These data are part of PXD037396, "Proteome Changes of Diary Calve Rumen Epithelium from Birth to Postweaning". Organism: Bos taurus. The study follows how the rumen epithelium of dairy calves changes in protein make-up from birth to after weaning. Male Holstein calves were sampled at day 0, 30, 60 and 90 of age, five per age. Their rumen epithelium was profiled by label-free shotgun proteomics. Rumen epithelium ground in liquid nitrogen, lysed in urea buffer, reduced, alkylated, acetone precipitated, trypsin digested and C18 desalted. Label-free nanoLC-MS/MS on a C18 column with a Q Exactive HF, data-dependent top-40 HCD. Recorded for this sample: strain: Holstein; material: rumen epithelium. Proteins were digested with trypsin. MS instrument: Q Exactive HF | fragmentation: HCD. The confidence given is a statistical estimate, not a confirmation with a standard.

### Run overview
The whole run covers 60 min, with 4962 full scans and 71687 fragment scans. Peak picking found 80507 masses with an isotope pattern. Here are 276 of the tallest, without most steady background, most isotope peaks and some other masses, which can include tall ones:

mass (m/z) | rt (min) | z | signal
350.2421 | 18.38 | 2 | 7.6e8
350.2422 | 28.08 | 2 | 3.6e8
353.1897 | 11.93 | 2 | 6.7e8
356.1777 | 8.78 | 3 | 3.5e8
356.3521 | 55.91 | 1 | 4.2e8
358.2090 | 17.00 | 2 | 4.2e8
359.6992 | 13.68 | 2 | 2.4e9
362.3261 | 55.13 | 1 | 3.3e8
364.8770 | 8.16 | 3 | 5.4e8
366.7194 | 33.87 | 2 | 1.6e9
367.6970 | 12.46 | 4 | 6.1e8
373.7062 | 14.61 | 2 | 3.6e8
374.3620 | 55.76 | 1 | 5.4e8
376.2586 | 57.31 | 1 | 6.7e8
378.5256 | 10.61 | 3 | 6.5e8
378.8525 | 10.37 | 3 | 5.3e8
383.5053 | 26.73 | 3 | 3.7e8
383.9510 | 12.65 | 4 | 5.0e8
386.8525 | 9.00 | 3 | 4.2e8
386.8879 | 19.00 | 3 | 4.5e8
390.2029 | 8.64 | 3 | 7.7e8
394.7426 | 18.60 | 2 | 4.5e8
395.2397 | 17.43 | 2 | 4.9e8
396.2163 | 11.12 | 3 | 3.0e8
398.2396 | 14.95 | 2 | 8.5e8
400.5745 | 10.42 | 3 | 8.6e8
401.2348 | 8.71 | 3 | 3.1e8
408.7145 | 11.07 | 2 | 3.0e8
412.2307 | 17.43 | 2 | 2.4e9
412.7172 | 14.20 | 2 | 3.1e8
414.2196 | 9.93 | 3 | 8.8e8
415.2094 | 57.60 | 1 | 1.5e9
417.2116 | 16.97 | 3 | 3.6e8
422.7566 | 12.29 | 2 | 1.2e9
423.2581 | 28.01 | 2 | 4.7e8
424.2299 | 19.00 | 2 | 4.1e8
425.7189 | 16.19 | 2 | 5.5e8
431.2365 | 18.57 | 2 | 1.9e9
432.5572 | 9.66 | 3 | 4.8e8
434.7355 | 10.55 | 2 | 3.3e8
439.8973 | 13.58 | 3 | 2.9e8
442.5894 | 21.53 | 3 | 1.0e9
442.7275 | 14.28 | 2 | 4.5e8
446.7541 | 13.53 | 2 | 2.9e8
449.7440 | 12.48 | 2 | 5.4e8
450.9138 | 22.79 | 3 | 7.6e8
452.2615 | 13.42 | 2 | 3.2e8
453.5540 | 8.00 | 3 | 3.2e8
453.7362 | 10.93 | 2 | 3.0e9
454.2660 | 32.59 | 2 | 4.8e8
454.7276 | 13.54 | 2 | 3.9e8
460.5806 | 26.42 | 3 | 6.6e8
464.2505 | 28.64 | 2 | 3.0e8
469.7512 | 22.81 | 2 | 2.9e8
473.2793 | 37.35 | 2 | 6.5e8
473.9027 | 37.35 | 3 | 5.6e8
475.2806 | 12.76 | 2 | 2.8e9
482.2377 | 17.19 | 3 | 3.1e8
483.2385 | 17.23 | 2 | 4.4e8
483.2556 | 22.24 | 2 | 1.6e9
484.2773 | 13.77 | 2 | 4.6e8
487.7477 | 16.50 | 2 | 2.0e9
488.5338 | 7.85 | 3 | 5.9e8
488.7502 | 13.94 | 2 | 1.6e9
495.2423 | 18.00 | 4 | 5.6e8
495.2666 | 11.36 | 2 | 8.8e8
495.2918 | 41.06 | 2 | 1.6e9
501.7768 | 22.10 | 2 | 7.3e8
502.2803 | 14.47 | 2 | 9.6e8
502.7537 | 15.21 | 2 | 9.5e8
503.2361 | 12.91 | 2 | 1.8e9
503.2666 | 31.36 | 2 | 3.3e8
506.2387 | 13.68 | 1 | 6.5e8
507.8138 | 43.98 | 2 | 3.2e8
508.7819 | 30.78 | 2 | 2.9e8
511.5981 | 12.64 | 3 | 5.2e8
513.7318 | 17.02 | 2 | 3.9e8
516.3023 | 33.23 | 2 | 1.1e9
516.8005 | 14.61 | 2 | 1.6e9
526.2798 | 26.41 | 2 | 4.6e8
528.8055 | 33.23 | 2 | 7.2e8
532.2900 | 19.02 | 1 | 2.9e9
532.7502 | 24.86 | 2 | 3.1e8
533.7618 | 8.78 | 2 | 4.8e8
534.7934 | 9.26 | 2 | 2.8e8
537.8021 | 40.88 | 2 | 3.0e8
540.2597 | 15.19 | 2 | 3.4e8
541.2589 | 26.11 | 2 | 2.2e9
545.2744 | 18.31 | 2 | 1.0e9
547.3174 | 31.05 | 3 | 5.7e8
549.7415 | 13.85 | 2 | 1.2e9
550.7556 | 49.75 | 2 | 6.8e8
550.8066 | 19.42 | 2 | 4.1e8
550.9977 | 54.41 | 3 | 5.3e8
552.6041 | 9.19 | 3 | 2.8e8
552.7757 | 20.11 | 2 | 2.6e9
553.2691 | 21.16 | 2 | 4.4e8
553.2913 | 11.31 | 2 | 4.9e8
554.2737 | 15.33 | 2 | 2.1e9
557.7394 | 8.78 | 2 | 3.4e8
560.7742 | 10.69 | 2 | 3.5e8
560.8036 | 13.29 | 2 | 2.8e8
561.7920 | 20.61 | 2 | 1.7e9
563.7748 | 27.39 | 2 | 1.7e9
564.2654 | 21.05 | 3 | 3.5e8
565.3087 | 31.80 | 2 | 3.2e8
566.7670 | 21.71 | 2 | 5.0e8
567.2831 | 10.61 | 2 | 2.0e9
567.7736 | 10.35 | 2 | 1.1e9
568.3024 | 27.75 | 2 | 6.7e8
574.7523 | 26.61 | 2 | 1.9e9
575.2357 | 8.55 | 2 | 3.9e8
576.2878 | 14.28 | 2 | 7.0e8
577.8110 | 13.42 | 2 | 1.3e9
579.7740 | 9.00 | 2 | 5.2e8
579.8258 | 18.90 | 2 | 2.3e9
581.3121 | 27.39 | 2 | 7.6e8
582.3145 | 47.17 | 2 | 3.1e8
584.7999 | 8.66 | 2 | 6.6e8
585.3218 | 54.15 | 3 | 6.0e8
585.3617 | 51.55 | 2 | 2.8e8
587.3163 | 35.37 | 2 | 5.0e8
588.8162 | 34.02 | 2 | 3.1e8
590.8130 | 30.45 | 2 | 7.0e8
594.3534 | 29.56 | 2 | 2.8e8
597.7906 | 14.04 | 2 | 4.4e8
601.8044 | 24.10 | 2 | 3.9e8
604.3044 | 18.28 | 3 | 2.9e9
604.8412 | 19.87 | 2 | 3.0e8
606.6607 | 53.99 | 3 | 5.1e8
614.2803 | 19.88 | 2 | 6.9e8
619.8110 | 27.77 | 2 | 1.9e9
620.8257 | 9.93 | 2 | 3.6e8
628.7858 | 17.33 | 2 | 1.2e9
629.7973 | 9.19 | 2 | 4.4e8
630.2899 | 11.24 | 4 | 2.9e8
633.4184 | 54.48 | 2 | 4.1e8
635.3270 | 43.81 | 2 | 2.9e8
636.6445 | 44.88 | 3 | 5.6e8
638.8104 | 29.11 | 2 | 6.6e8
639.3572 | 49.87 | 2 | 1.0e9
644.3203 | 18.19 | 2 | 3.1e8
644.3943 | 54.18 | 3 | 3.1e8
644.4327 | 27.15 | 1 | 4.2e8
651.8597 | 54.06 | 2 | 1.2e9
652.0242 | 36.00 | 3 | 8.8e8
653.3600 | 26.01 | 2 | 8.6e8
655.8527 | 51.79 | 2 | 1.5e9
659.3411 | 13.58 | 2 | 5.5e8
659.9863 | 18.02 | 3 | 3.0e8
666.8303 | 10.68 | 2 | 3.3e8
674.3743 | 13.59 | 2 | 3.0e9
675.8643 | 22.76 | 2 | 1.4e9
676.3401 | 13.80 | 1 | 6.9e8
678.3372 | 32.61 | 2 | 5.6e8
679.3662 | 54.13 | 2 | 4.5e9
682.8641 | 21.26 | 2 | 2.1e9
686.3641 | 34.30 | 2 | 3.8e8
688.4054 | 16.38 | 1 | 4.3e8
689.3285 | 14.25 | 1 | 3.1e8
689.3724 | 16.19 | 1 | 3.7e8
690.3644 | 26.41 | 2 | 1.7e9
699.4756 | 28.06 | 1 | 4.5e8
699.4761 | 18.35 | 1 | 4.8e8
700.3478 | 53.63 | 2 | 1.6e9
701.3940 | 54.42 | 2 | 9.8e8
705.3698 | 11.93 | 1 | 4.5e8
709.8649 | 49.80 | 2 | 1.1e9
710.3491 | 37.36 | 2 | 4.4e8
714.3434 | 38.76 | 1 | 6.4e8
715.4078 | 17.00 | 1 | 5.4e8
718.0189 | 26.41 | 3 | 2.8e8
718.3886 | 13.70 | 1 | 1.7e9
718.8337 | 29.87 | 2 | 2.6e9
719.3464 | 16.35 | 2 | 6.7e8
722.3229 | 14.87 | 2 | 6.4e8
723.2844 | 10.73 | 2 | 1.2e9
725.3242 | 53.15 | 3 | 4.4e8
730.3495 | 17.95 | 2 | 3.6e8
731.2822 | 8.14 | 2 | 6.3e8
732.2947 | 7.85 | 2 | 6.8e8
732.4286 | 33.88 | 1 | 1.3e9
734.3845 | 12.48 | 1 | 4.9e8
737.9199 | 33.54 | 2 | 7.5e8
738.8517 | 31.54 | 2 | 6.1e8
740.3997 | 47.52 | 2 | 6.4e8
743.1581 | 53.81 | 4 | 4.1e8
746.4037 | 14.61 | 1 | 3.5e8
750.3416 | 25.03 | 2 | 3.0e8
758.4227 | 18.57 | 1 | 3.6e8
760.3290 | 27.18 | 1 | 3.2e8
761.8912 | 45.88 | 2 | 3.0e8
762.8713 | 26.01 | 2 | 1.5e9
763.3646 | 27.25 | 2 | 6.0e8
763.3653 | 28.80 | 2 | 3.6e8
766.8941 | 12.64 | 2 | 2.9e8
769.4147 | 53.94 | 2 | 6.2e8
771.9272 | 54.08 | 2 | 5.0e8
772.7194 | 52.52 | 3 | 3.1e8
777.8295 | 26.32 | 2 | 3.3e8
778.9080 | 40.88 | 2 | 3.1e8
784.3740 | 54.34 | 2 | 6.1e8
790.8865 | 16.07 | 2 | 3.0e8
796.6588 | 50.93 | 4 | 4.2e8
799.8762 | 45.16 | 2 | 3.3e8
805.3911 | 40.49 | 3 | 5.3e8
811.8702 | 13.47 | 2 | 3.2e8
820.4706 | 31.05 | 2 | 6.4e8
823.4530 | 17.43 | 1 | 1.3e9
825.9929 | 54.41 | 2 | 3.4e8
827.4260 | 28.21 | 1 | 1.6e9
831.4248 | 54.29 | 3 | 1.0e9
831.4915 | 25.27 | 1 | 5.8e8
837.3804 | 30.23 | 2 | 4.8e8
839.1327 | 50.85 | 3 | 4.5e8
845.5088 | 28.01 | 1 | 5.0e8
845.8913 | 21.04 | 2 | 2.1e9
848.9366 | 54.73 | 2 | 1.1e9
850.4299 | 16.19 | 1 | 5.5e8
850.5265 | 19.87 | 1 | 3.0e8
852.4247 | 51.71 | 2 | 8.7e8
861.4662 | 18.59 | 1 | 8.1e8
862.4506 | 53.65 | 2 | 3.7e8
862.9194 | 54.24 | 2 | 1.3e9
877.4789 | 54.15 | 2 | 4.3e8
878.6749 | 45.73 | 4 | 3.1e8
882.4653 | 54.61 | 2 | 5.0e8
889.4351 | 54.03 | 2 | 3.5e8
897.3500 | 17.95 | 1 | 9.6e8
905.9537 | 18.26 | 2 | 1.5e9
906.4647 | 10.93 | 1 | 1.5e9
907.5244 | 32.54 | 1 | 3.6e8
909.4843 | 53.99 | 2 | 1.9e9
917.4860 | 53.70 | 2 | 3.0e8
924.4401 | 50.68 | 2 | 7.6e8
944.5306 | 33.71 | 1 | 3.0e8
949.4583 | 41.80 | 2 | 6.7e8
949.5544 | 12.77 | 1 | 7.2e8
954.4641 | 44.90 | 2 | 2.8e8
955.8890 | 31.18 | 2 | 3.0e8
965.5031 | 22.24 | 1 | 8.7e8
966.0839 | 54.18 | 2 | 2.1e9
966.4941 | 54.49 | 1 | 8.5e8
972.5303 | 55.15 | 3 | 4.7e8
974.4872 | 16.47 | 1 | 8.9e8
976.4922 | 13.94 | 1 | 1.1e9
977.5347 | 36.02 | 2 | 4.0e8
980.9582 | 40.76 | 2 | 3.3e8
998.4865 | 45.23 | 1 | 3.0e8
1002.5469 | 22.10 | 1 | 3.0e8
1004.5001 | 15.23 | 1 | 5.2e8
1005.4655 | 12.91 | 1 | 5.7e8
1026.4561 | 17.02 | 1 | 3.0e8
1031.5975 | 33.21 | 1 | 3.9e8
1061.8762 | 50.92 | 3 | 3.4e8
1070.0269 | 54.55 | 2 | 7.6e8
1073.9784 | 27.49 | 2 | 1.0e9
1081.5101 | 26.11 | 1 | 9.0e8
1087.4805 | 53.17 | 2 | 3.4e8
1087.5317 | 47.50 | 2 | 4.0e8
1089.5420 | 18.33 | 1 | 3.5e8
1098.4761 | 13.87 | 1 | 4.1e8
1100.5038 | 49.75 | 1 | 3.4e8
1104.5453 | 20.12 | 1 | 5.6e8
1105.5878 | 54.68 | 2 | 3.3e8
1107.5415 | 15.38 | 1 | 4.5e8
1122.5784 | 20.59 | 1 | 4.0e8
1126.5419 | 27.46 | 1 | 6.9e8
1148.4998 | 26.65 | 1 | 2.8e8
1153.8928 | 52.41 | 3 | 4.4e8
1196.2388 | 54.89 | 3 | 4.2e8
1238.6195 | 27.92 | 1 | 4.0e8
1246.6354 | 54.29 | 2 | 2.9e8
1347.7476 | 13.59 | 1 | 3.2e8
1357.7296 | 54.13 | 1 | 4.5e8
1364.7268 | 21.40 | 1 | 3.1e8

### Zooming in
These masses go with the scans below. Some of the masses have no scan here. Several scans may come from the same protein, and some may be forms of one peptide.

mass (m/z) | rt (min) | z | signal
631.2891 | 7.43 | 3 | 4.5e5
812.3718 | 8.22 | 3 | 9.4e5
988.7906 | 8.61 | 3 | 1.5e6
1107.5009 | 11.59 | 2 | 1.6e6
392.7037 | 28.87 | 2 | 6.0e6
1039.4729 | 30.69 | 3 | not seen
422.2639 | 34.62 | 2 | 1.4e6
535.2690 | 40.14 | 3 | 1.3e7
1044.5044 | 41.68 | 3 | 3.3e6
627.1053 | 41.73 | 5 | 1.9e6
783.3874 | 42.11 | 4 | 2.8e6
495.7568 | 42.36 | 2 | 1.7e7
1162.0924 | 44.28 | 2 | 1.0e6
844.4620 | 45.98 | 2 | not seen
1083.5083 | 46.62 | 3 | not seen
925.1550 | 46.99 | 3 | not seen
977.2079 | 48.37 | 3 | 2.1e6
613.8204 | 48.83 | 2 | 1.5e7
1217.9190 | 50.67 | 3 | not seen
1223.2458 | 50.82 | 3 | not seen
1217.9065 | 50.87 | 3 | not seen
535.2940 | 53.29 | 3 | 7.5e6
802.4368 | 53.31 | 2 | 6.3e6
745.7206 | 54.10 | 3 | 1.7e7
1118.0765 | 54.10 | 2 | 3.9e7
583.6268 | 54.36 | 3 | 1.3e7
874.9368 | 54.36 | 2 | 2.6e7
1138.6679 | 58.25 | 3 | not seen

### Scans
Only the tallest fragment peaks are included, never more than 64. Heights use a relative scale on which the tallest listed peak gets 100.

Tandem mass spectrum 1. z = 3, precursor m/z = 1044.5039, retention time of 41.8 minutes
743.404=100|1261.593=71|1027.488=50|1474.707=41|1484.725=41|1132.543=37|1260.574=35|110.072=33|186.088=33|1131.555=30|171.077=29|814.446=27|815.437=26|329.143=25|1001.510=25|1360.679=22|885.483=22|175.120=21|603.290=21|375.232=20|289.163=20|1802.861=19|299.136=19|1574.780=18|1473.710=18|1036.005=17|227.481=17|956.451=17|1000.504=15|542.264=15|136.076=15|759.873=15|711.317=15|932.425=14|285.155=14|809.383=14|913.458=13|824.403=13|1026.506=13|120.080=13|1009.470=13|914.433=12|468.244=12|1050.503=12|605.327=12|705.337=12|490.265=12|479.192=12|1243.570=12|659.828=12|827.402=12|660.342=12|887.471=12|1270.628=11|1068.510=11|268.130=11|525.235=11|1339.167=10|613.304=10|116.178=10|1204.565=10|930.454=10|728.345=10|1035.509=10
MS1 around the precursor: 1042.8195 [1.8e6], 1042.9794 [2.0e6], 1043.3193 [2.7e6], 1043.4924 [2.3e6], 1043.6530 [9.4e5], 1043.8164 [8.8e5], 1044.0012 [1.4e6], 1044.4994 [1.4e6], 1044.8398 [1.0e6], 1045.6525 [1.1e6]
Ion assignments: immonium H at 110.072; immonium Y at 136.076; a2 at 299.136; b9 2+ at 603.290; b10 2+ at 659.828; b5 at 705.337; b12 2+ at 759.873; b13 2+ at 824.403; b8-H2O at 1050.503; b8 at 1068.510; y20 2+ at 1132.543; y22-H2O 2+ at 1261.593; y22 2+ at 1270.628; y23 2+ at 1339.167; y13 at 1484.725
Plausible peptides: {"YYQHLYSIHLAEQ(deam)PEDSTMQLADHIK": 0.85}

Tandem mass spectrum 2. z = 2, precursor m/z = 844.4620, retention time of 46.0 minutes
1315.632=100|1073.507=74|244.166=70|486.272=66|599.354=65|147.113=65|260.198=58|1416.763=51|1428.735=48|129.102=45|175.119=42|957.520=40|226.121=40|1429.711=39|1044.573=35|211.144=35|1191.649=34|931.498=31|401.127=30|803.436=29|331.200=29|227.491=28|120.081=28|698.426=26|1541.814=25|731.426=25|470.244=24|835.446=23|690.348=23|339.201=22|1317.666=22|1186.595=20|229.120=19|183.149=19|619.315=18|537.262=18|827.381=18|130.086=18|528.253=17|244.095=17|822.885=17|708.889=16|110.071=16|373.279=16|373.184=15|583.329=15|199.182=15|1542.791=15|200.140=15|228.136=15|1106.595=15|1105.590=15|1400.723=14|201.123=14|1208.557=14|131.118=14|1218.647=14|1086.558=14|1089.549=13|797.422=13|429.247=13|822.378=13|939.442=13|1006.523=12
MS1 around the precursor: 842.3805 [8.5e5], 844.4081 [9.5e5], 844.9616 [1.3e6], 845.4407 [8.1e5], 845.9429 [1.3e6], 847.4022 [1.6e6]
Ion assignments: y1-H2O at 129.102; y1-NH3 at 130.086; y1 at 147.113; y2 at 260.198; y3 at 373.279; b9-H2O 2+ at 528.253; b9 2+ at 537.262; precursor-H2O 2+ at 835.446; b9 at 1073.507; b10 at 1186.595; b11 at 1315.632; a12 at 1400.723; b12 at 1428.735; b13 at 1541.814
Plausible peptides: {"ERVEELTTDLEILK": 0.90}

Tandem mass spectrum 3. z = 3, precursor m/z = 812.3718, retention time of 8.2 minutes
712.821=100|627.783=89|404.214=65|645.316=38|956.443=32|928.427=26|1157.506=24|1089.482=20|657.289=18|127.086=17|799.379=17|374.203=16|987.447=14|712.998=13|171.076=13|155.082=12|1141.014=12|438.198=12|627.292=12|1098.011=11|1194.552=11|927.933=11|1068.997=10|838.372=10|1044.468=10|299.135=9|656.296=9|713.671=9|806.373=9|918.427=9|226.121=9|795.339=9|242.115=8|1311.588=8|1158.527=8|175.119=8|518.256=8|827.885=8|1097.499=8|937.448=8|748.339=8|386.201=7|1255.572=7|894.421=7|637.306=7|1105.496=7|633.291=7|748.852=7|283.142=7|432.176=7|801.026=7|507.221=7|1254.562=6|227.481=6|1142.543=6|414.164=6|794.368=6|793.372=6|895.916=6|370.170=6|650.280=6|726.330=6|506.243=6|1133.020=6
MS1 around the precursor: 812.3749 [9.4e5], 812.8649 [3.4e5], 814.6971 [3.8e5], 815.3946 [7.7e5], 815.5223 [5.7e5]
Ion assignments: a2 at 127.086; b2 at 155.082; b3 at 242.115; internal GPQ at 283.142; b4 at 299.135; internal SGPQ at 370.170; y4-H2O at 386.201; y4 at 404.214; b6-H2O at 506.243; b6-NH3 at 507.221; y7 at 645.316; y26 3+ at 793.372; b18-NH3 2+ at 794.368; y17 2+ at 799.379; precursor-H2O 3+ at 806.373; y18 2+ at 827.885; b10 at 838.372; b20 2+ at 895.916; y10 at 918.427; y20 2+ at 927.933; y21 2+ at 956.443; y23 2+ at 1068.997; y12 at 1089.482; y24 2+ at 1097.499; b13 at 1105.496; y25 2+ at 1141.014
Plausible peptides: {"GPSGPQGP(ox)SGPP(ox)GP(ox)KGNSGEP(ox)GAP(ox)GSK": 0.25, "GPSGPQGP(ox)SGP(ox)P(ox)GPKGNSGEP(ox)GAP(ox)GSK": 0.10}
Positional isomers that this scan does not fully resolve.

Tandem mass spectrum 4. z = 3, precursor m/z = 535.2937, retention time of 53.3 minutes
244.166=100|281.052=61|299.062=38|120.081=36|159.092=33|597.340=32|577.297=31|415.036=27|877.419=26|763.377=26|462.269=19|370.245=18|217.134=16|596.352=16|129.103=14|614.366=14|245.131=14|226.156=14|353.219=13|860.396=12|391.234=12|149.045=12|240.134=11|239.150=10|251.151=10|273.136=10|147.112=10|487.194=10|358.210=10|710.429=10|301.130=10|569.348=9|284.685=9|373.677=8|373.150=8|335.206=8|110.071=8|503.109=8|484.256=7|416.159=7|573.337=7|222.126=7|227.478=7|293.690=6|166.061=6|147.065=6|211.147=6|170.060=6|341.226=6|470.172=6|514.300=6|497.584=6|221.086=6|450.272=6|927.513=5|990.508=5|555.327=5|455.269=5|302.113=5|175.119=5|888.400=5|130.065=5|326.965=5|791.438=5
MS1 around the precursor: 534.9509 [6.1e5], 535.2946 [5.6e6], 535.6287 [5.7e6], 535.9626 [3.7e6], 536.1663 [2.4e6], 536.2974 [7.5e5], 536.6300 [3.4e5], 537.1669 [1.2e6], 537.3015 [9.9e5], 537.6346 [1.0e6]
Ion assignments: b2-H2O 2+ at 120.081; y1-H2O at 129.103; y1 at 147.112; immonium W at 159.092; y2-H2O at 226.156; b2-H2O at 239.150; b2-NH3 at 240.134; y2 at 244.166; internal NW-CO at 273.136; internal NW at 301.130; internal WD at 302.113; b3-NH3 at 353.219; internal LPF at 358.210; b3 at 370.245; internal WDA at 373.150; y6-NH3 2+ at 373.677; y3 at 391.234; internal NWD at 416.159; b4-NH3 at 450.272; y4 at 462.269; internal NWDA at 487.194; y5 at 577.297; b5-H2O at 596.352; b5-NH3 at 597.340; b5 at 614.366; b6-NH3 at 710.429; y6 at 763.377; y7-NH3 at 860.396; y7 at 877.419; y8 at 990.508
Plausible peptides: {"QKLPFLNWDAFPK": 0.99}

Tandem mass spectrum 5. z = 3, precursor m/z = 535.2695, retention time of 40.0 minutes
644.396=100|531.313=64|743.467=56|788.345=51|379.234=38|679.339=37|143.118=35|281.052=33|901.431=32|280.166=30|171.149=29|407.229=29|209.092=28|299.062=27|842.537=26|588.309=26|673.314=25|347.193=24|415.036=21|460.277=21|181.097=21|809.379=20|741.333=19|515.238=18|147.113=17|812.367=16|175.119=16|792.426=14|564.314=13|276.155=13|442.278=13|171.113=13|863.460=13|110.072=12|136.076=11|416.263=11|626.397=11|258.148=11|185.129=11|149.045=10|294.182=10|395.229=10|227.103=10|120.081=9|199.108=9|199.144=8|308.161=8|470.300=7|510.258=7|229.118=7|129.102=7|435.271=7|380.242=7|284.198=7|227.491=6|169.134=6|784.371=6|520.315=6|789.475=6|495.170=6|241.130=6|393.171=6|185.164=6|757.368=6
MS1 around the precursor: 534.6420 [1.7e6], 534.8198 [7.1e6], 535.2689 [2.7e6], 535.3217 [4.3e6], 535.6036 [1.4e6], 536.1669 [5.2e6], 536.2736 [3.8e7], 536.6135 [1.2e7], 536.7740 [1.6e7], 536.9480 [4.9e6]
Ion assignments: immonium F at 120.081; y1 at 175.119; b2-NH3 at 241.130; y3 at 435.271; b4 at 515.238; y4 at 564.314; y5 at 679.339; b6 at 741.333; a7 at 784.371; y6 at 792.426; b7 at 812.367; y7 at 863.460
Plausible peptides: {"TRPC(cam)PEAIDEIFR": 0.90}

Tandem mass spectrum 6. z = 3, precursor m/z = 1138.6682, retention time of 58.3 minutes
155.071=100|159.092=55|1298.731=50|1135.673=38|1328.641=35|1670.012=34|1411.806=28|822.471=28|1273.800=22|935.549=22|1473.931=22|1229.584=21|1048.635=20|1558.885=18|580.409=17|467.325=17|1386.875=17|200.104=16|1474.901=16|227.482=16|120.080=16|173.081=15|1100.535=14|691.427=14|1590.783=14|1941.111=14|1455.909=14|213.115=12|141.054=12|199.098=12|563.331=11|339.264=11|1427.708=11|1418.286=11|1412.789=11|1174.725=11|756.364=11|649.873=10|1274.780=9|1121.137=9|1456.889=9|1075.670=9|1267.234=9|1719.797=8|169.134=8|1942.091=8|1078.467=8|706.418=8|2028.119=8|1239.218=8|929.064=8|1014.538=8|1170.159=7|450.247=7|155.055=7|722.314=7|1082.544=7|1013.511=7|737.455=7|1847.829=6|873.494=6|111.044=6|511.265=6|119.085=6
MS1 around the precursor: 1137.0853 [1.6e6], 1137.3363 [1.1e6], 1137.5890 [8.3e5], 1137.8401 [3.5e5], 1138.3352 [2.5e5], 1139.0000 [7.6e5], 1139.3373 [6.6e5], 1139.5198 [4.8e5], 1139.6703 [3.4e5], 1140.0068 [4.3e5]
Ion assignments: immonium F at 120.080; immonium W at 159.092; internal AQ at 200.104; b2 at 339.264; y3 at 450.247; b3 at 467.325; y4 at 563.331; b4 at 580.409; y10 2+ at 649.873; y5 at 691.427; y11 2+ at 706.418; b13 2+ at 737.455; y6 at 822.471; y7 at 935.549; y8 at 1048.635; b9 at 1075.670; y9 at 1135.673; y19 2+ at 1170.159; b10 at 1174.725; y21 2+ at 1267.234; b11 at 1273.800; y10 at 1298.731; b12 at 1386.875; y11 at 1411.806; b13-H2O at 1455.909; b13-NH3 at 1456.889; b13 at 1473.931; y12 at 1558.885; b15 at 1670.012; y15 at 1941.111; y16 at 2028.119
Plausible peptides: {"(myr)-GAQLSTLGHVVLSPVWFLYSLIMKLFQR": 0.65}

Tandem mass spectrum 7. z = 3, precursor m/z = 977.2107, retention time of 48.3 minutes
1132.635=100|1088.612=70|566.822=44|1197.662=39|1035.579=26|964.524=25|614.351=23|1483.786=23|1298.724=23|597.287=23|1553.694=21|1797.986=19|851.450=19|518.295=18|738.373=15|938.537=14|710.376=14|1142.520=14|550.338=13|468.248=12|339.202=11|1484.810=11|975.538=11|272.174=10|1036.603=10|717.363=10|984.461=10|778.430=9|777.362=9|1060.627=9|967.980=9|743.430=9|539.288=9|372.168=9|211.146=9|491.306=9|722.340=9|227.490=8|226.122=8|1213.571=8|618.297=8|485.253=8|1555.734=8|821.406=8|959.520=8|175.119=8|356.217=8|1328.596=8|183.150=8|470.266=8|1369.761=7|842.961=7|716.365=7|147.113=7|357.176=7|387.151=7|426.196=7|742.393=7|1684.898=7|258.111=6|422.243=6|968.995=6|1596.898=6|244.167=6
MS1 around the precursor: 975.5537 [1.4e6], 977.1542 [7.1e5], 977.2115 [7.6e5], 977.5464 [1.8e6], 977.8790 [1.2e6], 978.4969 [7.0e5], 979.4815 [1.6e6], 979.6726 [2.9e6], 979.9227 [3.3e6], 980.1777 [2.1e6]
Ion assignments: y1 at 147.113; internal PL-CO at 183.150; internal PL at 211.146; b3-NH3 at 226.122; internal QE at 258.111; internal LPQ at 339.202; internal QEE at 387.151; internal PPQV at 422.243; internal PQEA at 426.196; internal LPQE at 468.248; y9 2+ at 518.295; b6 at 550.338; y10 2+ at 566.822; internal PLQEE at 597.287; y5 at 614.351; internal PLQEEL at 710.376; b15 2+ at 778.430; b16 2+ at 842.961; y8 at 938.537; b10 at 975.538; y9 at 1035.579; b11 at 1088.612; y10 at 1132.635; b13 at 1298.724; b16 at 1684.898; b17 at 1797.986
Plausible peptides: {"KGGPPLPQEAIPLQEELPPPQVPIEQK": 0.90}

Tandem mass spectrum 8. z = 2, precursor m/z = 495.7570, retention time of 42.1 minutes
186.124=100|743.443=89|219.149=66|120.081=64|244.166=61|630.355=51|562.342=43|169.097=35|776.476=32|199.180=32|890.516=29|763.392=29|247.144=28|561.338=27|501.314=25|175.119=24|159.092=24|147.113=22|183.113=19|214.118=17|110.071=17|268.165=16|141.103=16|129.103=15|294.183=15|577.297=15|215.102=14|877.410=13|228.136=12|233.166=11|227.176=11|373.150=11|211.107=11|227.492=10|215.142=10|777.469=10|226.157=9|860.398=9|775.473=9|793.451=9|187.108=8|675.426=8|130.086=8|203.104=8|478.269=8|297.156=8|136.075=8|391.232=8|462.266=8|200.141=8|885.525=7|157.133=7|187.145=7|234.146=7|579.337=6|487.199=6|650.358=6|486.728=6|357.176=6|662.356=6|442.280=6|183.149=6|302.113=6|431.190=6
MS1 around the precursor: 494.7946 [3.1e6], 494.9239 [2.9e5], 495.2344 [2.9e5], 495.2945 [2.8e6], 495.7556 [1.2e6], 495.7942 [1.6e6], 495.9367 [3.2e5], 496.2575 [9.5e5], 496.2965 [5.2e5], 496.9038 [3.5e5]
Against scan 4, the neutral mass is about 613.36 Da lighter. The peaks in common include that scan's y1, y2, y3, y4, y5, y6 and y7.
Ion assignments: immonium F at 120.081; y1-H2O at 129.103; y1-NH3 at 130.086; y1 at 147.113; immonium W at 159.092; a2 at 200.141; b2-NH3 at 211.107; y2-H2O at 226.157; b2 at 228.136; y2 at 244.166; internal WDA at 373.150; y3 at 391.232; internal DAFP at 431.190; y4 at 462.266; y5 at 577.297; y6 at 763.392; y7-NH3 at 860.398; y7 at 877.410
Plausible peptides: {"LNWDAFPK": 0.99}

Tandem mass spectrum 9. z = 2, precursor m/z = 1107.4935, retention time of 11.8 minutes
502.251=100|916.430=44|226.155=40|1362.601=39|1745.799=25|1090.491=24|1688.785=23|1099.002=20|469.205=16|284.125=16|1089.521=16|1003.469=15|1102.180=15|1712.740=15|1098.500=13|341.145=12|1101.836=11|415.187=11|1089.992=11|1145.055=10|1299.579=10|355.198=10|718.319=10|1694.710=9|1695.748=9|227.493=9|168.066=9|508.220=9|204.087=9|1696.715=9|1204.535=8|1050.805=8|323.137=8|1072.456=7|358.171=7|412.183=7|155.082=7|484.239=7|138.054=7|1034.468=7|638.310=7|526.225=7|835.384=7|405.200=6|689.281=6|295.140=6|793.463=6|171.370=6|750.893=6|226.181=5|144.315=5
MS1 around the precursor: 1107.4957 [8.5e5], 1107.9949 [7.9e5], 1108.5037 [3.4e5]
Ion assignments: b2 at 155.082; internal PK at 226.155; internal PGE at 284.125; b4-H2O at 323.137; b4 at 341.145; internal EPK at 355.198; y3 at 405.200; internal PGEQ at 412.183; b5 at 469.205; y4-H2O at 484.239; y4 at 502.251; b6-H2O at 508.220; b6 at 526.225; y6 at 718.319; y8 at 916.430; y9 at 1003.469; y10 at 1090.491; precursor-H2O 2+ at 1098.500; precursor-H2O 2+ 13C at 1099.002; y11 at 1204.535; y13 at 1362.601; y16 at 1688.785; b18-H2O at 1694.710; b18 at 1712.740; y17 at 1745.799
Plausible peptides: {"GPGEQGPTQGTNSSPTSEPKEE": 0.99}

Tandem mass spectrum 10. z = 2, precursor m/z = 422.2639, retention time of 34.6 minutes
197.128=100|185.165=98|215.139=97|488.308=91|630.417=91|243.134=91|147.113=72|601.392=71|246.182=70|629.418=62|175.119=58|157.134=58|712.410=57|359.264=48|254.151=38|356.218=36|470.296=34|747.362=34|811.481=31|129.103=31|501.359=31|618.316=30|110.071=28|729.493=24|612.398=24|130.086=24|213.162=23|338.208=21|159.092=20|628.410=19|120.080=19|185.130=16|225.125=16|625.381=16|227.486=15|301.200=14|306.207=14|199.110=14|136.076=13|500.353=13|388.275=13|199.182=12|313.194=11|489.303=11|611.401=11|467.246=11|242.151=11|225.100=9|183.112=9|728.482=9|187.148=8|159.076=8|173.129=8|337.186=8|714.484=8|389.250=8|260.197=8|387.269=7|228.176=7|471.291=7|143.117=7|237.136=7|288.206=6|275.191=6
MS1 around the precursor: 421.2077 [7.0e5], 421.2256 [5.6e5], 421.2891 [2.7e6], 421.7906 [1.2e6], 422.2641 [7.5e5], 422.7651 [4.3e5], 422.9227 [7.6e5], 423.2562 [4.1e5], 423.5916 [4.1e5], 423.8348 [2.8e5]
Ion assignments: y1-H2O at 129.103; y1-NH3 at 130.086; y1 at 147.113; a2 at 215.139; b2-H2O at 225.125; b2 at 243.134; y2 at 246.182; y5 2+ at 301.200; b3-H2O at 338.208; b3 at 356.218; y3 at 359.264; b4-H2O at 467.246; y4-H2O at 470.296; y4 at 488.308; y5 at 601.392
Plausible peptides: {"ELLEIVK": 0.90}

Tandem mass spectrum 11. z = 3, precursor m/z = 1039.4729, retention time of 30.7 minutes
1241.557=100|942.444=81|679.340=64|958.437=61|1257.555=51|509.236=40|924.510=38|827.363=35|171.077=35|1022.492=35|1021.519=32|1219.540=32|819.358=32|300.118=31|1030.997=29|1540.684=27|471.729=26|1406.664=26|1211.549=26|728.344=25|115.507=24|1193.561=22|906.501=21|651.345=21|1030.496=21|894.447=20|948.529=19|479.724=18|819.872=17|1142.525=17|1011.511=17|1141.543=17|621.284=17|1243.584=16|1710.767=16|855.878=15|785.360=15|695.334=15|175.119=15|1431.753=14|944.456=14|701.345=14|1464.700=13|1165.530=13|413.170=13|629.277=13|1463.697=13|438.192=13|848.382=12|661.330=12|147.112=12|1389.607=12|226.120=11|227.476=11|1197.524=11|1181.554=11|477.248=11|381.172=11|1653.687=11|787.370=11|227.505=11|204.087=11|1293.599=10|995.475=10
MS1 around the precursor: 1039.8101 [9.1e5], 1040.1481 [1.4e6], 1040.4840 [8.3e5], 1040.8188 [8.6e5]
Ion assignments: y1 at 175.119; internal PGA at 226.120; internal P(ox)GE at 300.118; internal P(ox)P(ox)GE at 413.170; y10 2+ at 471.729; internal P(ox)GP(ox)PGA at 509.236; y13 2+ at 621.284; a8 at 651.345; b8-H2O at 661.330; b8 at 679.340; y7 at 701.345; y17 2+ at 827.363; y18 2+ at 855.878; y10 at 942.444; y25 2+ at 1219.540; y13 at 1241.557; b15 at 1406.664; b16 at 1463.697; b16 13C at 1464.700; y16 at 1540.684; y17 at 1653.687; y18 at 1710.767
Plausible peptides: {"GLP(ox)GP(ox)PGAP(ox)GPQGFQGP(ox)P(ox)GEP(ox)GEP(ox)GASGPMGPR": 0.35}

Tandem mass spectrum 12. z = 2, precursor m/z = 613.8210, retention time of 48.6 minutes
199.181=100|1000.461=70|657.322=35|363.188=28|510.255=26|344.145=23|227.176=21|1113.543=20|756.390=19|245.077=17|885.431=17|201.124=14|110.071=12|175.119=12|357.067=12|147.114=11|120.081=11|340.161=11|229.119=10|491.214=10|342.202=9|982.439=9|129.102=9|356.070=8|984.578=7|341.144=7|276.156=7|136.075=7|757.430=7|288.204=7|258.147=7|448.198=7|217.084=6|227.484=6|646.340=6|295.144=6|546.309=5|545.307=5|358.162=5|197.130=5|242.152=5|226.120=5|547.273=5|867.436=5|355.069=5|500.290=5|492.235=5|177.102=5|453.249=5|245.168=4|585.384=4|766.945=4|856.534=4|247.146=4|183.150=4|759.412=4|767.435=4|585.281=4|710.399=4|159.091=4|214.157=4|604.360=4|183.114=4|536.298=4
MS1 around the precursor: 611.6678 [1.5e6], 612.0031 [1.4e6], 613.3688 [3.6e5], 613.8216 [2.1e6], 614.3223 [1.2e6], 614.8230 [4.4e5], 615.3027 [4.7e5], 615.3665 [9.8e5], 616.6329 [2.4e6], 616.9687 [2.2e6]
Ion assignments: immonium F at 120.081; y1-H2O at 129.102; y1 at 147.114; a2 at 199.181; internal LD-CO at 201.124; b2 at 227.176; internal LD at 229.119; internal DE at 245.077; internal VF at 247.146; y2-H2O at 258.147; y2 at 276.156; internal FF at 295.144; b3 at 342.202; internal DEV at 344.145; internal LDE at 358.162; y3 at 363.188; internal DEVF at 491.214; y4 at 510.255; y5 at 657.322; y6 at 756.390; y7-H2O at 867.436; y7 at 885.431; y8-H2O at 982.439; y8 at 1000.461; y9 at 1113.543
Plausible peptides: {"LLDEVFFSEK": 0.99}

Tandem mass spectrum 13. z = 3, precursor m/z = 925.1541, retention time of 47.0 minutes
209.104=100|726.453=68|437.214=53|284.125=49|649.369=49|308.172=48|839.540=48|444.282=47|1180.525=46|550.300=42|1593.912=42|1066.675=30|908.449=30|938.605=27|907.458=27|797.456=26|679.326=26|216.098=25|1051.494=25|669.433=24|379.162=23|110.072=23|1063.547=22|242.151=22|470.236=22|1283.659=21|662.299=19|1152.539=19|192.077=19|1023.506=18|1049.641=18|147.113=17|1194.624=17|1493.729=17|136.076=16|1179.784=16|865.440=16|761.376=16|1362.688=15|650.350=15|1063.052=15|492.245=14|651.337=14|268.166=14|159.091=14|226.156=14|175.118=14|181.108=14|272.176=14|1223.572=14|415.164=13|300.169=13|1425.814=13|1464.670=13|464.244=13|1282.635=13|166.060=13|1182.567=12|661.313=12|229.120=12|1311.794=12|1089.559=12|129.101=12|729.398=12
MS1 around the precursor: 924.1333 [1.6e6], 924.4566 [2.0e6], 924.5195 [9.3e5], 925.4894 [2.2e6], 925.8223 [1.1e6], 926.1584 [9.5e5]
Ion assignments: immonium H at 110.072; y1-H2O at 129.101; y1 at 147.113; a2 at 181.108; b2 at 209.104; internal PK at 226.156; internal VE at 229.120; internal IQ at 242.151; internal LGP at 268.166; internal PAD at 284.125; b3 at 308.172; internal PADM at 415.164; b4 at 437.214; y4 at 444.282; b5 at 550.300; b6 at 649.369; y6 at 669.433; y7 at 726.453; y15 2+ at 797.456; y8 at 839.540; b8 at 865.440; y9 at 938.605; a10 at 1023.506; y10-NH3 at 1049.641; b10 at 1051.494; y20 2+ at 1063.052; y20 2+ 13C at 1063.547; y10 at 1066.675; y13 at 1425.814; y15 at 1593.912
Plausible peptides: {"AHVEIVTDGEEPADMIQVLGPKPSLK": 0.99}

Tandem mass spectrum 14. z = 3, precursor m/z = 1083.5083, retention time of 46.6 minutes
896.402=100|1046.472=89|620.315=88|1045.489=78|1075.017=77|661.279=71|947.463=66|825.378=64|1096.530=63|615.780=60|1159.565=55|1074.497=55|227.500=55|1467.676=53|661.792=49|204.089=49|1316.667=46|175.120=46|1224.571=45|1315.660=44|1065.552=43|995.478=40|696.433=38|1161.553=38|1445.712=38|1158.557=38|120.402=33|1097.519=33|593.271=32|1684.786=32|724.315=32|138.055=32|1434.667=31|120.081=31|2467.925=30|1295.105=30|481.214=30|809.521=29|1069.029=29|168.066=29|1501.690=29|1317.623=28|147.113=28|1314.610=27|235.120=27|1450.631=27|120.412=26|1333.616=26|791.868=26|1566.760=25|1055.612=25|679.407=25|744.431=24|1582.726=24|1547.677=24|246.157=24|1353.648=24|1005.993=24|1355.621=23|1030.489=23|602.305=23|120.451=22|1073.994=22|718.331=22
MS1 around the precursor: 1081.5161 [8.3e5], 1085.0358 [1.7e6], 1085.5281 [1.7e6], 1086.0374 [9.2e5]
Ion assignments: no ion series assigned
Plausible peptides: unknown

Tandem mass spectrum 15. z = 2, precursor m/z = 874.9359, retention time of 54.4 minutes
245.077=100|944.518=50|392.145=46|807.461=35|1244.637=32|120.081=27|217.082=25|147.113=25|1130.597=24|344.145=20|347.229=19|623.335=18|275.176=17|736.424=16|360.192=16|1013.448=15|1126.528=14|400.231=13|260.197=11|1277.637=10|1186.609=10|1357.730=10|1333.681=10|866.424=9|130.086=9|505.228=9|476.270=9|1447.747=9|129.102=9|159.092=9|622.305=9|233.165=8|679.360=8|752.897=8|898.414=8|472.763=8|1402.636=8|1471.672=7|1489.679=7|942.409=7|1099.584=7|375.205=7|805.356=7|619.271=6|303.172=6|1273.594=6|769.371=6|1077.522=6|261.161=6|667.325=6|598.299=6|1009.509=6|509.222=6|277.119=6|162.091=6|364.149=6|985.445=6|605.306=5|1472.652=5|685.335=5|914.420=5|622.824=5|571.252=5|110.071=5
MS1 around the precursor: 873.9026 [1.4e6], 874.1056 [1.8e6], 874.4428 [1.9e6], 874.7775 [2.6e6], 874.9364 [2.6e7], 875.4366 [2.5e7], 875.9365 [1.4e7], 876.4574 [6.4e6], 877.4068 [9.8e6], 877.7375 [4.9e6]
Ion assignments: immonium H at 110.071; immonium F at 120.081; y1-H2O at 129.102; y1-NH3 at 130.086; y1 at 147.113; immonium W at 159.092; a2 at 217.082; internal FL-CO at 233.165; b2 at 245.077; y2 at 260.197; internal FL at 261.161; internal EF at 277.119; y3 at 347.229; a3 at 364.149; internal FLN at 375.205; b3 at 392.145; y8 2+ at 472.763; y4 at 476.270; b4 at 505.228; internal NWHA at 509.222; b5 at 619.271; y10 2+ at 622.824; y5 at 623.335; y11 2+ at 679.360; y6 at 736.424; y12 2+ at 752.897; b6 at 805.356; y7 at 807.461; precursor-NH3 2+ at 866.424; a7 at 914.420; b7 at 942.409; y8 at 944.518; a8 at 985.445; b8 at 1013.448; b9 at 1126.528; y9 at 1130.597; y10 at 1244.637; b10 at 1273.594; y11 at 1357.730; b11 at 1402.636; b12-H2O at 1471.672; b12-NH3 at 1472.652; b12 at 1489.679
Plausible peptides: {"DEFLNWHALFESIK": 0.99}

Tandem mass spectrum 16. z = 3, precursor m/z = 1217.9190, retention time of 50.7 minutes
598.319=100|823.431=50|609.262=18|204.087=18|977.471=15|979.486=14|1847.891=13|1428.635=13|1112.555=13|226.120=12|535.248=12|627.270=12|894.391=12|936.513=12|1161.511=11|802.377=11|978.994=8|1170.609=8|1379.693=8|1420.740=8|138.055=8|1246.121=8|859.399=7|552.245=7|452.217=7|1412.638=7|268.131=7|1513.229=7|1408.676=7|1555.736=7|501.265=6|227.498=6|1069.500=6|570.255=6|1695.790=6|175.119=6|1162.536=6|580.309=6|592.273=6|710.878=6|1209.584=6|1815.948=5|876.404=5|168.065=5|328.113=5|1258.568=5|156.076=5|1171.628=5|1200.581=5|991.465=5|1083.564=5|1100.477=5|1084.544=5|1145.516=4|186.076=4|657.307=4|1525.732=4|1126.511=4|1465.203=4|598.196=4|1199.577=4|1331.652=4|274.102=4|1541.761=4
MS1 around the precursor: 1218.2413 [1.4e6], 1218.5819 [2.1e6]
Ion assignments: internal PQ at 226.120; internal GPP(ox) at 268.131; b3 at 274.102; y4 at 501.265; internal PP(ox)GPP(ox)G at 535.248; b7-H2O at 552.245; b7 at 570.255; y5-H2O at 580.309; y5 at 598.319; b8-H2O at 609.262; b8 at 627.270; y7 at 823.431; b11 at 894.391; y8 at 936.513; y18 2+ at 978.994; b12 at 991.465; y9 at 1083.564; y21 2+ at 1112.555; b14 at 1161.511; y10 at 1170.609; y24 2+ at 1246.121; b15 at 1258.568; y27 2+ at 1379.693; b17 at 1428.635; y30 2+ at 1513.229; y31 2+ at 1541.761; b20 at 1695.790
Plausible peptides: {"TGDAGPAGPP(ox)GPP(ox)GPP(ox)GPP(ox)GPPSGGYDLSFLPQPPQEK": 0.35}

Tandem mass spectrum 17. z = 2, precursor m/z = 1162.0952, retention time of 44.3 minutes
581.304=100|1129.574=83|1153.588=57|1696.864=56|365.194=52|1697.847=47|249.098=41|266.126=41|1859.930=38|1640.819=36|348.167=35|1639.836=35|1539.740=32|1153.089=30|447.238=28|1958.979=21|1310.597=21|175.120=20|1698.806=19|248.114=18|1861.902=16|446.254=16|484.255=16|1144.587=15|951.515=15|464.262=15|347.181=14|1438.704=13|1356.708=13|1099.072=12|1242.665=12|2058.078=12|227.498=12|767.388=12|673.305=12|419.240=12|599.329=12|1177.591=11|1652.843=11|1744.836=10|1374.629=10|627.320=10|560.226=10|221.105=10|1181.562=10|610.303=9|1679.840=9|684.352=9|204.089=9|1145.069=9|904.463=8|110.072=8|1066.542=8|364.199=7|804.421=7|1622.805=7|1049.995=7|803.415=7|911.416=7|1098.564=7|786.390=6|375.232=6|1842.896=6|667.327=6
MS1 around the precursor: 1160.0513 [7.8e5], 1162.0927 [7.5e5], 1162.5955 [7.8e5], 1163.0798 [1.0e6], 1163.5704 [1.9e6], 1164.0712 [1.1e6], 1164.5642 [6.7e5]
Ion assignments: immonium H at 110.072; y1 at 175.120; b2-H2O at 248.114; b2-NH3 at 249.098; b2 at 266.126; b3-H2O at 347.181; b3-NH3 at 348.167; b3 at 365.194; y3 at 375.232; b4-H2O at 446.254; b4-NH3 at 447.238; b4 at 464.262; y5 at 599.329; b5-NH3 at 610.303; b5 at 627.320; b6-NH3 at 667.327; b6 at 684.352; y7-NH3 at 786.390; y7 at 803.415; y8 at 904.463; b19-NH3 2+ at 1066.542; y10 at 1129.574; precursor-H2O 2+ at 1153.089; precursor-NH3 2+ at 1153.588; b10-NH3 at 1177.591; y11 at 1242.665; y12 at 1356.708; y14-NH3 at 1622.805; y14 at 1639.836; y15-NH3 at 1679.840; y15 at 1696.864; y16-NH3 at 1842.896; y16 at 1859.930; y17 at 1958.979; y18 at 2058.078
Plausible peptides: {"QHVVYGPWNLPQTGFSHLSR": 0.99}

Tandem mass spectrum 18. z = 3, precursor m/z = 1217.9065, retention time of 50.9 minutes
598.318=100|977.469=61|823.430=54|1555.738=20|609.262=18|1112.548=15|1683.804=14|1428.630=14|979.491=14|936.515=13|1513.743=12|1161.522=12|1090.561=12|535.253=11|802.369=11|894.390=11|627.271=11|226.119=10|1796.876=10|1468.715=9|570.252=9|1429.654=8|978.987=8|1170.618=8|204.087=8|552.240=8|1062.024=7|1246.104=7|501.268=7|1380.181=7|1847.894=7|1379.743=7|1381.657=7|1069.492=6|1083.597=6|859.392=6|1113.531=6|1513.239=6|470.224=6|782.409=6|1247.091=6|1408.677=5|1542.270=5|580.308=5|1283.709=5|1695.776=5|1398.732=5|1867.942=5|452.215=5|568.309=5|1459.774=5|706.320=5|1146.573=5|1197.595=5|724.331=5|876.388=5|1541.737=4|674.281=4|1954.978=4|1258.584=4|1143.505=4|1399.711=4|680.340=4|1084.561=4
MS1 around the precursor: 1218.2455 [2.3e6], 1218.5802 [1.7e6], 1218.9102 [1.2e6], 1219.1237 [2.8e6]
Ion assignments: internal PQ at 226.119; internal PPQE at 452.215; y4 at 501.268; internal PP(ox)GPP(ox)G at 535.253; b7-H2O at 552.240; b7 at 570.252; y5-H2O at 580.308; y5 at 598.318; b8-H2O at 609.262; b8 at 627.271; b9-H2O at 706.320; b9 at 724.331; y7 at 823.430; b11-H2O at 876.388; b11 at 894.390; y8 at 936.515; y18 2+ at 978.987; y18 2+ 13C at 979.491; y9 at 1083.597; y21 2+ at 1112.548; b14-H2O at 1143.505; b14 at 1161.522; y10 at 1170.618; y23 2+ at 1197.595; y24 2+ at 1246.104; b15 at 1258.584; y11 at 1283.709; y12 at 1398.732; b17 at 1428.630; y30 2+ at 1513.239; y30 2+ 13C at 1513.743; y31 2+ at 1541.737; b20 at 1695.776
Plausible peptides: {"TGDAGPAGPP(ox)GPP(ox)GPP(ox)GPP(ox)GPPSGGYDLSFLPQPPQEK": 0.35}

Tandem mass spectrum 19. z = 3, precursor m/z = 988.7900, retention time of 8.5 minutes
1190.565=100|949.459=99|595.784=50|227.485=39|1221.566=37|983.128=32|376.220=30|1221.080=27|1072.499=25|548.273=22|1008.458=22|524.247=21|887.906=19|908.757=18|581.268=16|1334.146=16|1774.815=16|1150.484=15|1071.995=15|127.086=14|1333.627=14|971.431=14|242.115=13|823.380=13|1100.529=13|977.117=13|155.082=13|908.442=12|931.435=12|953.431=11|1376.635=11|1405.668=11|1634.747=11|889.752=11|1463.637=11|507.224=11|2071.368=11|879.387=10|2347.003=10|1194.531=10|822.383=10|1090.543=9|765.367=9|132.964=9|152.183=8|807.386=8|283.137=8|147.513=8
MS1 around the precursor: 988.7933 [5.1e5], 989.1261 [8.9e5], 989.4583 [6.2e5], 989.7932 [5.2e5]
Ion assignments: a2 at 127.086; b2 at 155.082; b3 at 242.115; y4 at 376.220; b6-NH3 at 507.224; b6 at 524.247; y6 at 548.273; b7 at 581.268; b9 at 765.367; b19 2+ at 807.386; b10 at 822.383; precursor-NH3 3+ at 983.128; y23 2+ at 1071.995; y23 2+ 13C at 1072.499; y24 2+ at 1100.529; y27 2+ at 1221.080; y29 2+ at 1333.627; y31 2+ at 1405.668
Plausible peptides: {"GPSGPQGPSGPPGPKGNSGEPGAPGS(ph)KGDTGAK": 0.70, "GPSGPQGPSGPPGPKGNS(ph)GEPGAPGSKGDTGAK": 0.05}
Positional isomers that this scan does not fully resolve.

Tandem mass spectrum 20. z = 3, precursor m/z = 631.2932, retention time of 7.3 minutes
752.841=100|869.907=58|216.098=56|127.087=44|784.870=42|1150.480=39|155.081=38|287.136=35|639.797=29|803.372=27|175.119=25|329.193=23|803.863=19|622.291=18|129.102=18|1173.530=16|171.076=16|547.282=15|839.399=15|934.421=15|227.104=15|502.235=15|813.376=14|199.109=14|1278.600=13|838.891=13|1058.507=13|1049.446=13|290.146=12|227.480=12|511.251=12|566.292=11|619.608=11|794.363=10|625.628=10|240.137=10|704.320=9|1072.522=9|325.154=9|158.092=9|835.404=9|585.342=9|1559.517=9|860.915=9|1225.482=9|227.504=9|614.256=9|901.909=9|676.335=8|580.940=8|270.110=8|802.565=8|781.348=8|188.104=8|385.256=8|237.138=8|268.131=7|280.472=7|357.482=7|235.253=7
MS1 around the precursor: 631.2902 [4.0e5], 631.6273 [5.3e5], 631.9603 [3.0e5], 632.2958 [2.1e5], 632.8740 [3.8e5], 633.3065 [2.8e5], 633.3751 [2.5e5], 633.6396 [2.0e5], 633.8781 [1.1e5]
Ion assignments: y1-NH3 at 158.092; y1 at 175.119; a2 at 188.104; internal TP at 199.109; b2 at 216.098; internal PE at 227.104; b3-NH3 at 270.110; b3 at 287.136; y2 at 290.146; y4 at 547.282; y10 2+ at 639.797; y5 at 676.335; y11 2+ at 704.320; y12 2+ at 752.841; y13-H2O 2+ at 794.363; y13 2+ at 803.372; y14 2+ at 838.891; y14 2+ 13C at 839.399; y7 at 934.421; y8 at 1049.446; y9 at 1150.480; y10 at 1278.600
Plausible peptides: {"TNATPEKTDEEEKEDR": 0.99}

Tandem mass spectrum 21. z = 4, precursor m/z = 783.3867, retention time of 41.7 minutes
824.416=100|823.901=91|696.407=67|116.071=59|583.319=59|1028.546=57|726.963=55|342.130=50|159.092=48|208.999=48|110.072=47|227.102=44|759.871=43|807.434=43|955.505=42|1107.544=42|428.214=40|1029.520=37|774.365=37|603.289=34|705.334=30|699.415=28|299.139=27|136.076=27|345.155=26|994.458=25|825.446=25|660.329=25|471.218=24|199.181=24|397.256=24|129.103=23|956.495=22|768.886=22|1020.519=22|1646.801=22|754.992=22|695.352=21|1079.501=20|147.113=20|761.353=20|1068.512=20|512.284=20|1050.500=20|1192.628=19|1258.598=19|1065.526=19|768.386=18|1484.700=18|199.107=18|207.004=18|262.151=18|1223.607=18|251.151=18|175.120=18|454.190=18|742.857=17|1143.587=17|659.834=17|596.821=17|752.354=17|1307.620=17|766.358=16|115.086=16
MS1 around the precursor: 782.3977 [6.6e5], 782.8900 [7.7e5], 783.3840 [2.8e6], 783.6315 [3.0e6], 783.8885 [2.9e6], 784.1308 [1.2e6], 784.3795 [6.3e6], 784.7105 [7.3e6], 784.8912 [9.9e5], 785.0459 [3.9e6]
Against scan 1, the neutral mass is about 0.97 Da lighter. Recurring here: scan 1's b5, b8, b9 2+, b10 2+, b12 2+ and y13. Shifted by that mass, divided by the ion's charge: scan 1's b13 2+ to 823.901.
Ion assignments: immonium H at 110.072; y1-H2O at 129.103; immonium Y at 136.076; y1 at 147.113; internal PE-CO at 199.107; internal PE at 227.102; internal HL at 251.151; a2 at 299.139; internal PED at 342.130; y3 at 397.256; internal QLAD at 428.214; y4 at 512.284; y5 at 583.319; b9 2+ at 603.289; b10 2+ at 659.834; b11 2+ at 695.352; y6 at 696.407; b5 at 705.334; y13 2+ at 742.857; b12 2+ at 759.871; y7-NH3 at 807.434; b13 2+ at 823.901; y8 at 955.505; b16 2+ at 994.458; b8-H2O at 1050.500; b8 at 1068.512; b18-H2O 2+ at 1079.501; y10 at 1143.587; y11 at 1258.598; y13 at 1484.700; b13 at 1646.801
Plausible peptides: {"YYQHLYSIHLAEQPEDSTMQLADHIK": 0.90}

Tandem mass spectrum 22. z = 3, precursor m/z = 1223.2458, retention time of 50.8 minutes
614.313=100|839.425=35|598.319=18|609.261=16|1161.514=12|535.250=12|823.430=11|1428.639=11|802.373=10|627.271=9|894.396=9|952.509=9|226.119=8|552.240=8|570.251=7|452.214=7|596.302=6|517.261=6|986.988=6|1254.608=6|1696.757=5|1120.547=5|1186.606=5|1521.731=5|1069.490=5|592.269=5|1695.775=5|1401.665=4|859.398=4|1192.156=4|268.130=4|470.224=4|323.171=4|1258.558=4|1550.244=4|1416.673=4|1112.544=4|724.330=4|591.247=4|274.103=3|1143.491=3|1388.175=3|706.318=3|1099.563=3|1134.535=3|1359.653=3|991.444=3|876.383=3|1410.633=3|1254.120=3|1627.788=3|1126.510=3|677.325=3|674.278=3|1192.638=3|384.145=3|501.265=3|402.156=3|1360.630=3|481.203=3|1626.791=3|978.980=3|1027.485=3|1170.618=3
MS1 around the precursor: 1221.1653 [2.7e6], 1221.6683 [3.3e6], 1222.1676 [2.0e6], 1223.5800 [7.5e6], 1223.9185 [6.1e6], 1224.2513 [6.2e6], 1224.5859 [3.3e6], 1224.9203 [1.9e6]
Ion assignments: internal AGP at 226.119; b3 at 274.103; internal PQP at 323.171; internal PPQE at 452.214; b6-H2O at 481.203; y4 at 501.265; b7-H2O at 552.240; b7 at 570.251; y5 at 598.319; b8-H2O at 609.261; b8 at 627.271; internal PQPPQE at 677.325; b9-H2O at 706.318; b9 at 724.330; y7 at 823.430; y10 at 1170.618
Plausible peptides: {"TGDAGPAGPPGPPGPPGPPGPPSGGY(ph)DLSFLPQPPQEK": 0.50}

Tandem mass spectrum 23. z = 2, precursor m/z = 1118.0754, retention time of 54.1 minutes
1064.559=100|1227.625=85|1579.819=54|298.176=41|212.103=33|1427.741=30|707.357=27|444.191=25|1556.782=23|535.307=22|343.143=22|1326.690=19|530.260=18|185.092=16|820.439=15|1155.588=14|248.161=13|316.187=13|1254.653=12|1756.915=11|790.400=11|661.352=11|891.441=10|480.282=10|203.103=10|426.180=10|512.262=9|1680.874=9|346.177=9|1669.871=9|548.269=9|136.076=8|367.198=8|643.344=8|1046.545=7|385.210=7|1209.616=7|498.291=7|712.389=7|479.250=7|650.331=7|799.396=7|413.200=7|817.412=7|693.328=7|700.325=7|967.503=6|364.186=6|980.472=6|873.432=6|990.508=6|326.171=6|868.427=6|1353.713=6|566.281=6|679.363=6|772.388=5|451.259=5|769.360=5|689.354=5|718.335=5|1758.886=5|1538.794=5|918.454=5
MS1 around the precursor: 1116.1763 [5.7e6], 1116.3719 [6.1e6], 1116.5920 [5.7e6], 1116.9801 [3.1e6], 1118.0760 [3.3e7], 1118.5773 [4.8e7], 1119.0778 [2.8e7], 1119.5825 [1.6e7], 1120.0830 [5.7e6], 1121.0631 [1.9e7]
Ion assignments: immonium Y at 136.076; b2-H2O at 185.092; b2 at 203.103; y2 at 248.161; b3-H2O at 298.176; b3 at 316.187; internal LYS-H2O at 346.177; internal LYS at 364.186; b4 at 479.250; internal PFLGD at 530.260; y5 at 535.307; b5-H2O at 548.269; b5 at 566.281; y6 at 650.331; b6-H2O at 661.352; b6 at 679.363; y7 at 707.357; b7-H2O at 790.400; y8 at 820.439; b8-H2O at 891.441; y9 at 967.503; b9-H2O at 990.508; y10-H2O at 1046.545; y10 at 1064.559; y11-H2O at 1209.616; y11 at 1227.625; y12 at 1326.690; y13 at 1427.741; y14 at 1556.782; y15 at 1669.871; y16 at 1756.915
Plausible peptides: {"TTLYSLETVYPFLGDSTVTK": 0.99}

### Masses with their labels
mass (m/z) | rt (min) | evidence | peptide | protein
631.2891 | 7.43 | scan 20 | TNATPEKTDEEEKEDR | DDX19A
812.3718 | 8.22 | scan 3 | GPSGPQGP(ox)SGPP(ox)GP(ox)KGNSGEP(ox)GAP(ox)GSK (only a guess) | COL1A1, if the peptide is right
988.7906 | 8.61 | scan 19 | GPSGPQGPSGPPGPKGNSGEPGAPGS(ph)KGDTGAK (uncertain) | COL1A1, if the peptide is right
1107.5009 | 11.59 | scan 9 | GPGEQGPTQGTNSSPTSEPKEE | ECM1
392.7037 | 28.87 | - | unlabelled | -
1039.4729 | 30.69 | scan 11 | GLP(ox)GP(ox)PGAP(ox)GPQGFQGP(ox)P(ox)GEP(ox)GEP(ox)GASGPMGPR (only a guess) | COL1A1, if the peptide is right
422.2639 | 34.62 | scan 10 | ELLEIVK | -
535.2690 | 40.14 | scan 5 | TRPC(cam)PEAIDEIFR | CD9
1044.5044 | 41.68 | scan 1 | YYQHLYSIHLAEQ(deam)PEDSTMQLADHIK | DCTN1
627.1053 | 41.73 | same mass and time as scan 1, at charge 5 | YYQHLYSIHLAEQ(deam)PEDSTMQLADHIK | DCTN1
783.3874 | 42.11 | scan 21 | YYQHLYSIHLAEQPEDSTMQLADHIK | DCTN1
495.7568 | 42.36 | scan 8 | LNWDAFPK | KRTDAP (or a close relative)
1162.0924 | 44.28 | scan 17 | QHVVYGPWNLPQTGFSHLSR | ECM1
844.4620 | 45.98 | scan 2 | ERVEELTTDLEILK | DCTN1
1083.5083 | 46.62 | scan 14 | unlabelled | -
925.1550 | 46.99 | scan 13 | AHVEIVTDGEEPADMIQVLGPKPSLK | CAPG
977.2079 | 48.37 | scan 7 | KGGPPLPQEAIPLQEELPPPQVPIEQK | ECM1
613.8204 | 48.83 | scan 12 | LLDEVFFSEK | PSMA4
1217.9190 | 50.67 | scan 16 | TGDAGPAGPP(ox)GPP(ox)GPP(ox)GPP(ox)GPPSGGYDLSFLPQPPQEK (only a guess) | COL1A1, if the peptide is right
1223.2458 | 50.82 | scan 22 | TGDAGPAGPPGPPGPPGPPGPPSGGY(ph)DLSFLPQPPQEK (only a guess) | COL1A1, if the peptide is right
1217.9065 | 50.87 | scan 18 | TGDAGPAGPP(ox)GPP(ox)GPP(ox)GPP(ox)GPPSGGYDLSFLPQPPQEK (only a guess) | COL1A1, if the peptide is right
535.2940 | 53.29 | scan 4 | QKLPFLNWDAFPK | KRTDAP (or a close relative)
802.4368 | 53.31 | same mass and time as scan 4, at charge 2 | QKLPFLNWDAFPK | KRTDAP (or a close relative)
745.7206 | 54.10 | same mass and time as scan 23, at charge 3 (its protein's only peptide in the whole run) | TTLYSLETVYPFLGDSTVTK | LYPD2 (rests on one peptide)
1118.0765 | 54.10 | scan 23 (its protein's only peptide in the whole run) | TTLYSLETVYPFLGDSTVTK | LYPD2 (rests on one peptide)
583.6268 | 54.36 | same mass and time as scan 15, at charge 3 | DEFLNWHALFESIK | KRTDAP (or a close relative)
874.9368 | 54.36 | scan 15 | DEFLNWHALFESIK | KRTDAP (or a close relative)
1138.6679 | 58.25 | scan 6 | (myr)-GAQLSTLGHVVLSPVWFLYSLIMKLFQR (uncertain) | CYB5R3, if the peptide is right

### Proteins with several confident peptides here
- Scans 1, 2 and 21: 2 peptides of Dynactin subunit 1 (DCTN1, A5PKJ3). These scans cover residues 293-306 and 689-714 of its 1239 residues.
- Scans 4, 8 and 15: 3 peptides of Keratinocyte differentiation associated protein (KRTDAP, E1BI48). These scans cover residues 61-87 of its 99 residues.
- Scans 7, 9 and 17: 3 peptides of Extracellular matrix protein 1 (ECM1, A0ABI0P3X9). These scans cover residues 130-156, 220-239 and 553-574 of its 574 residues.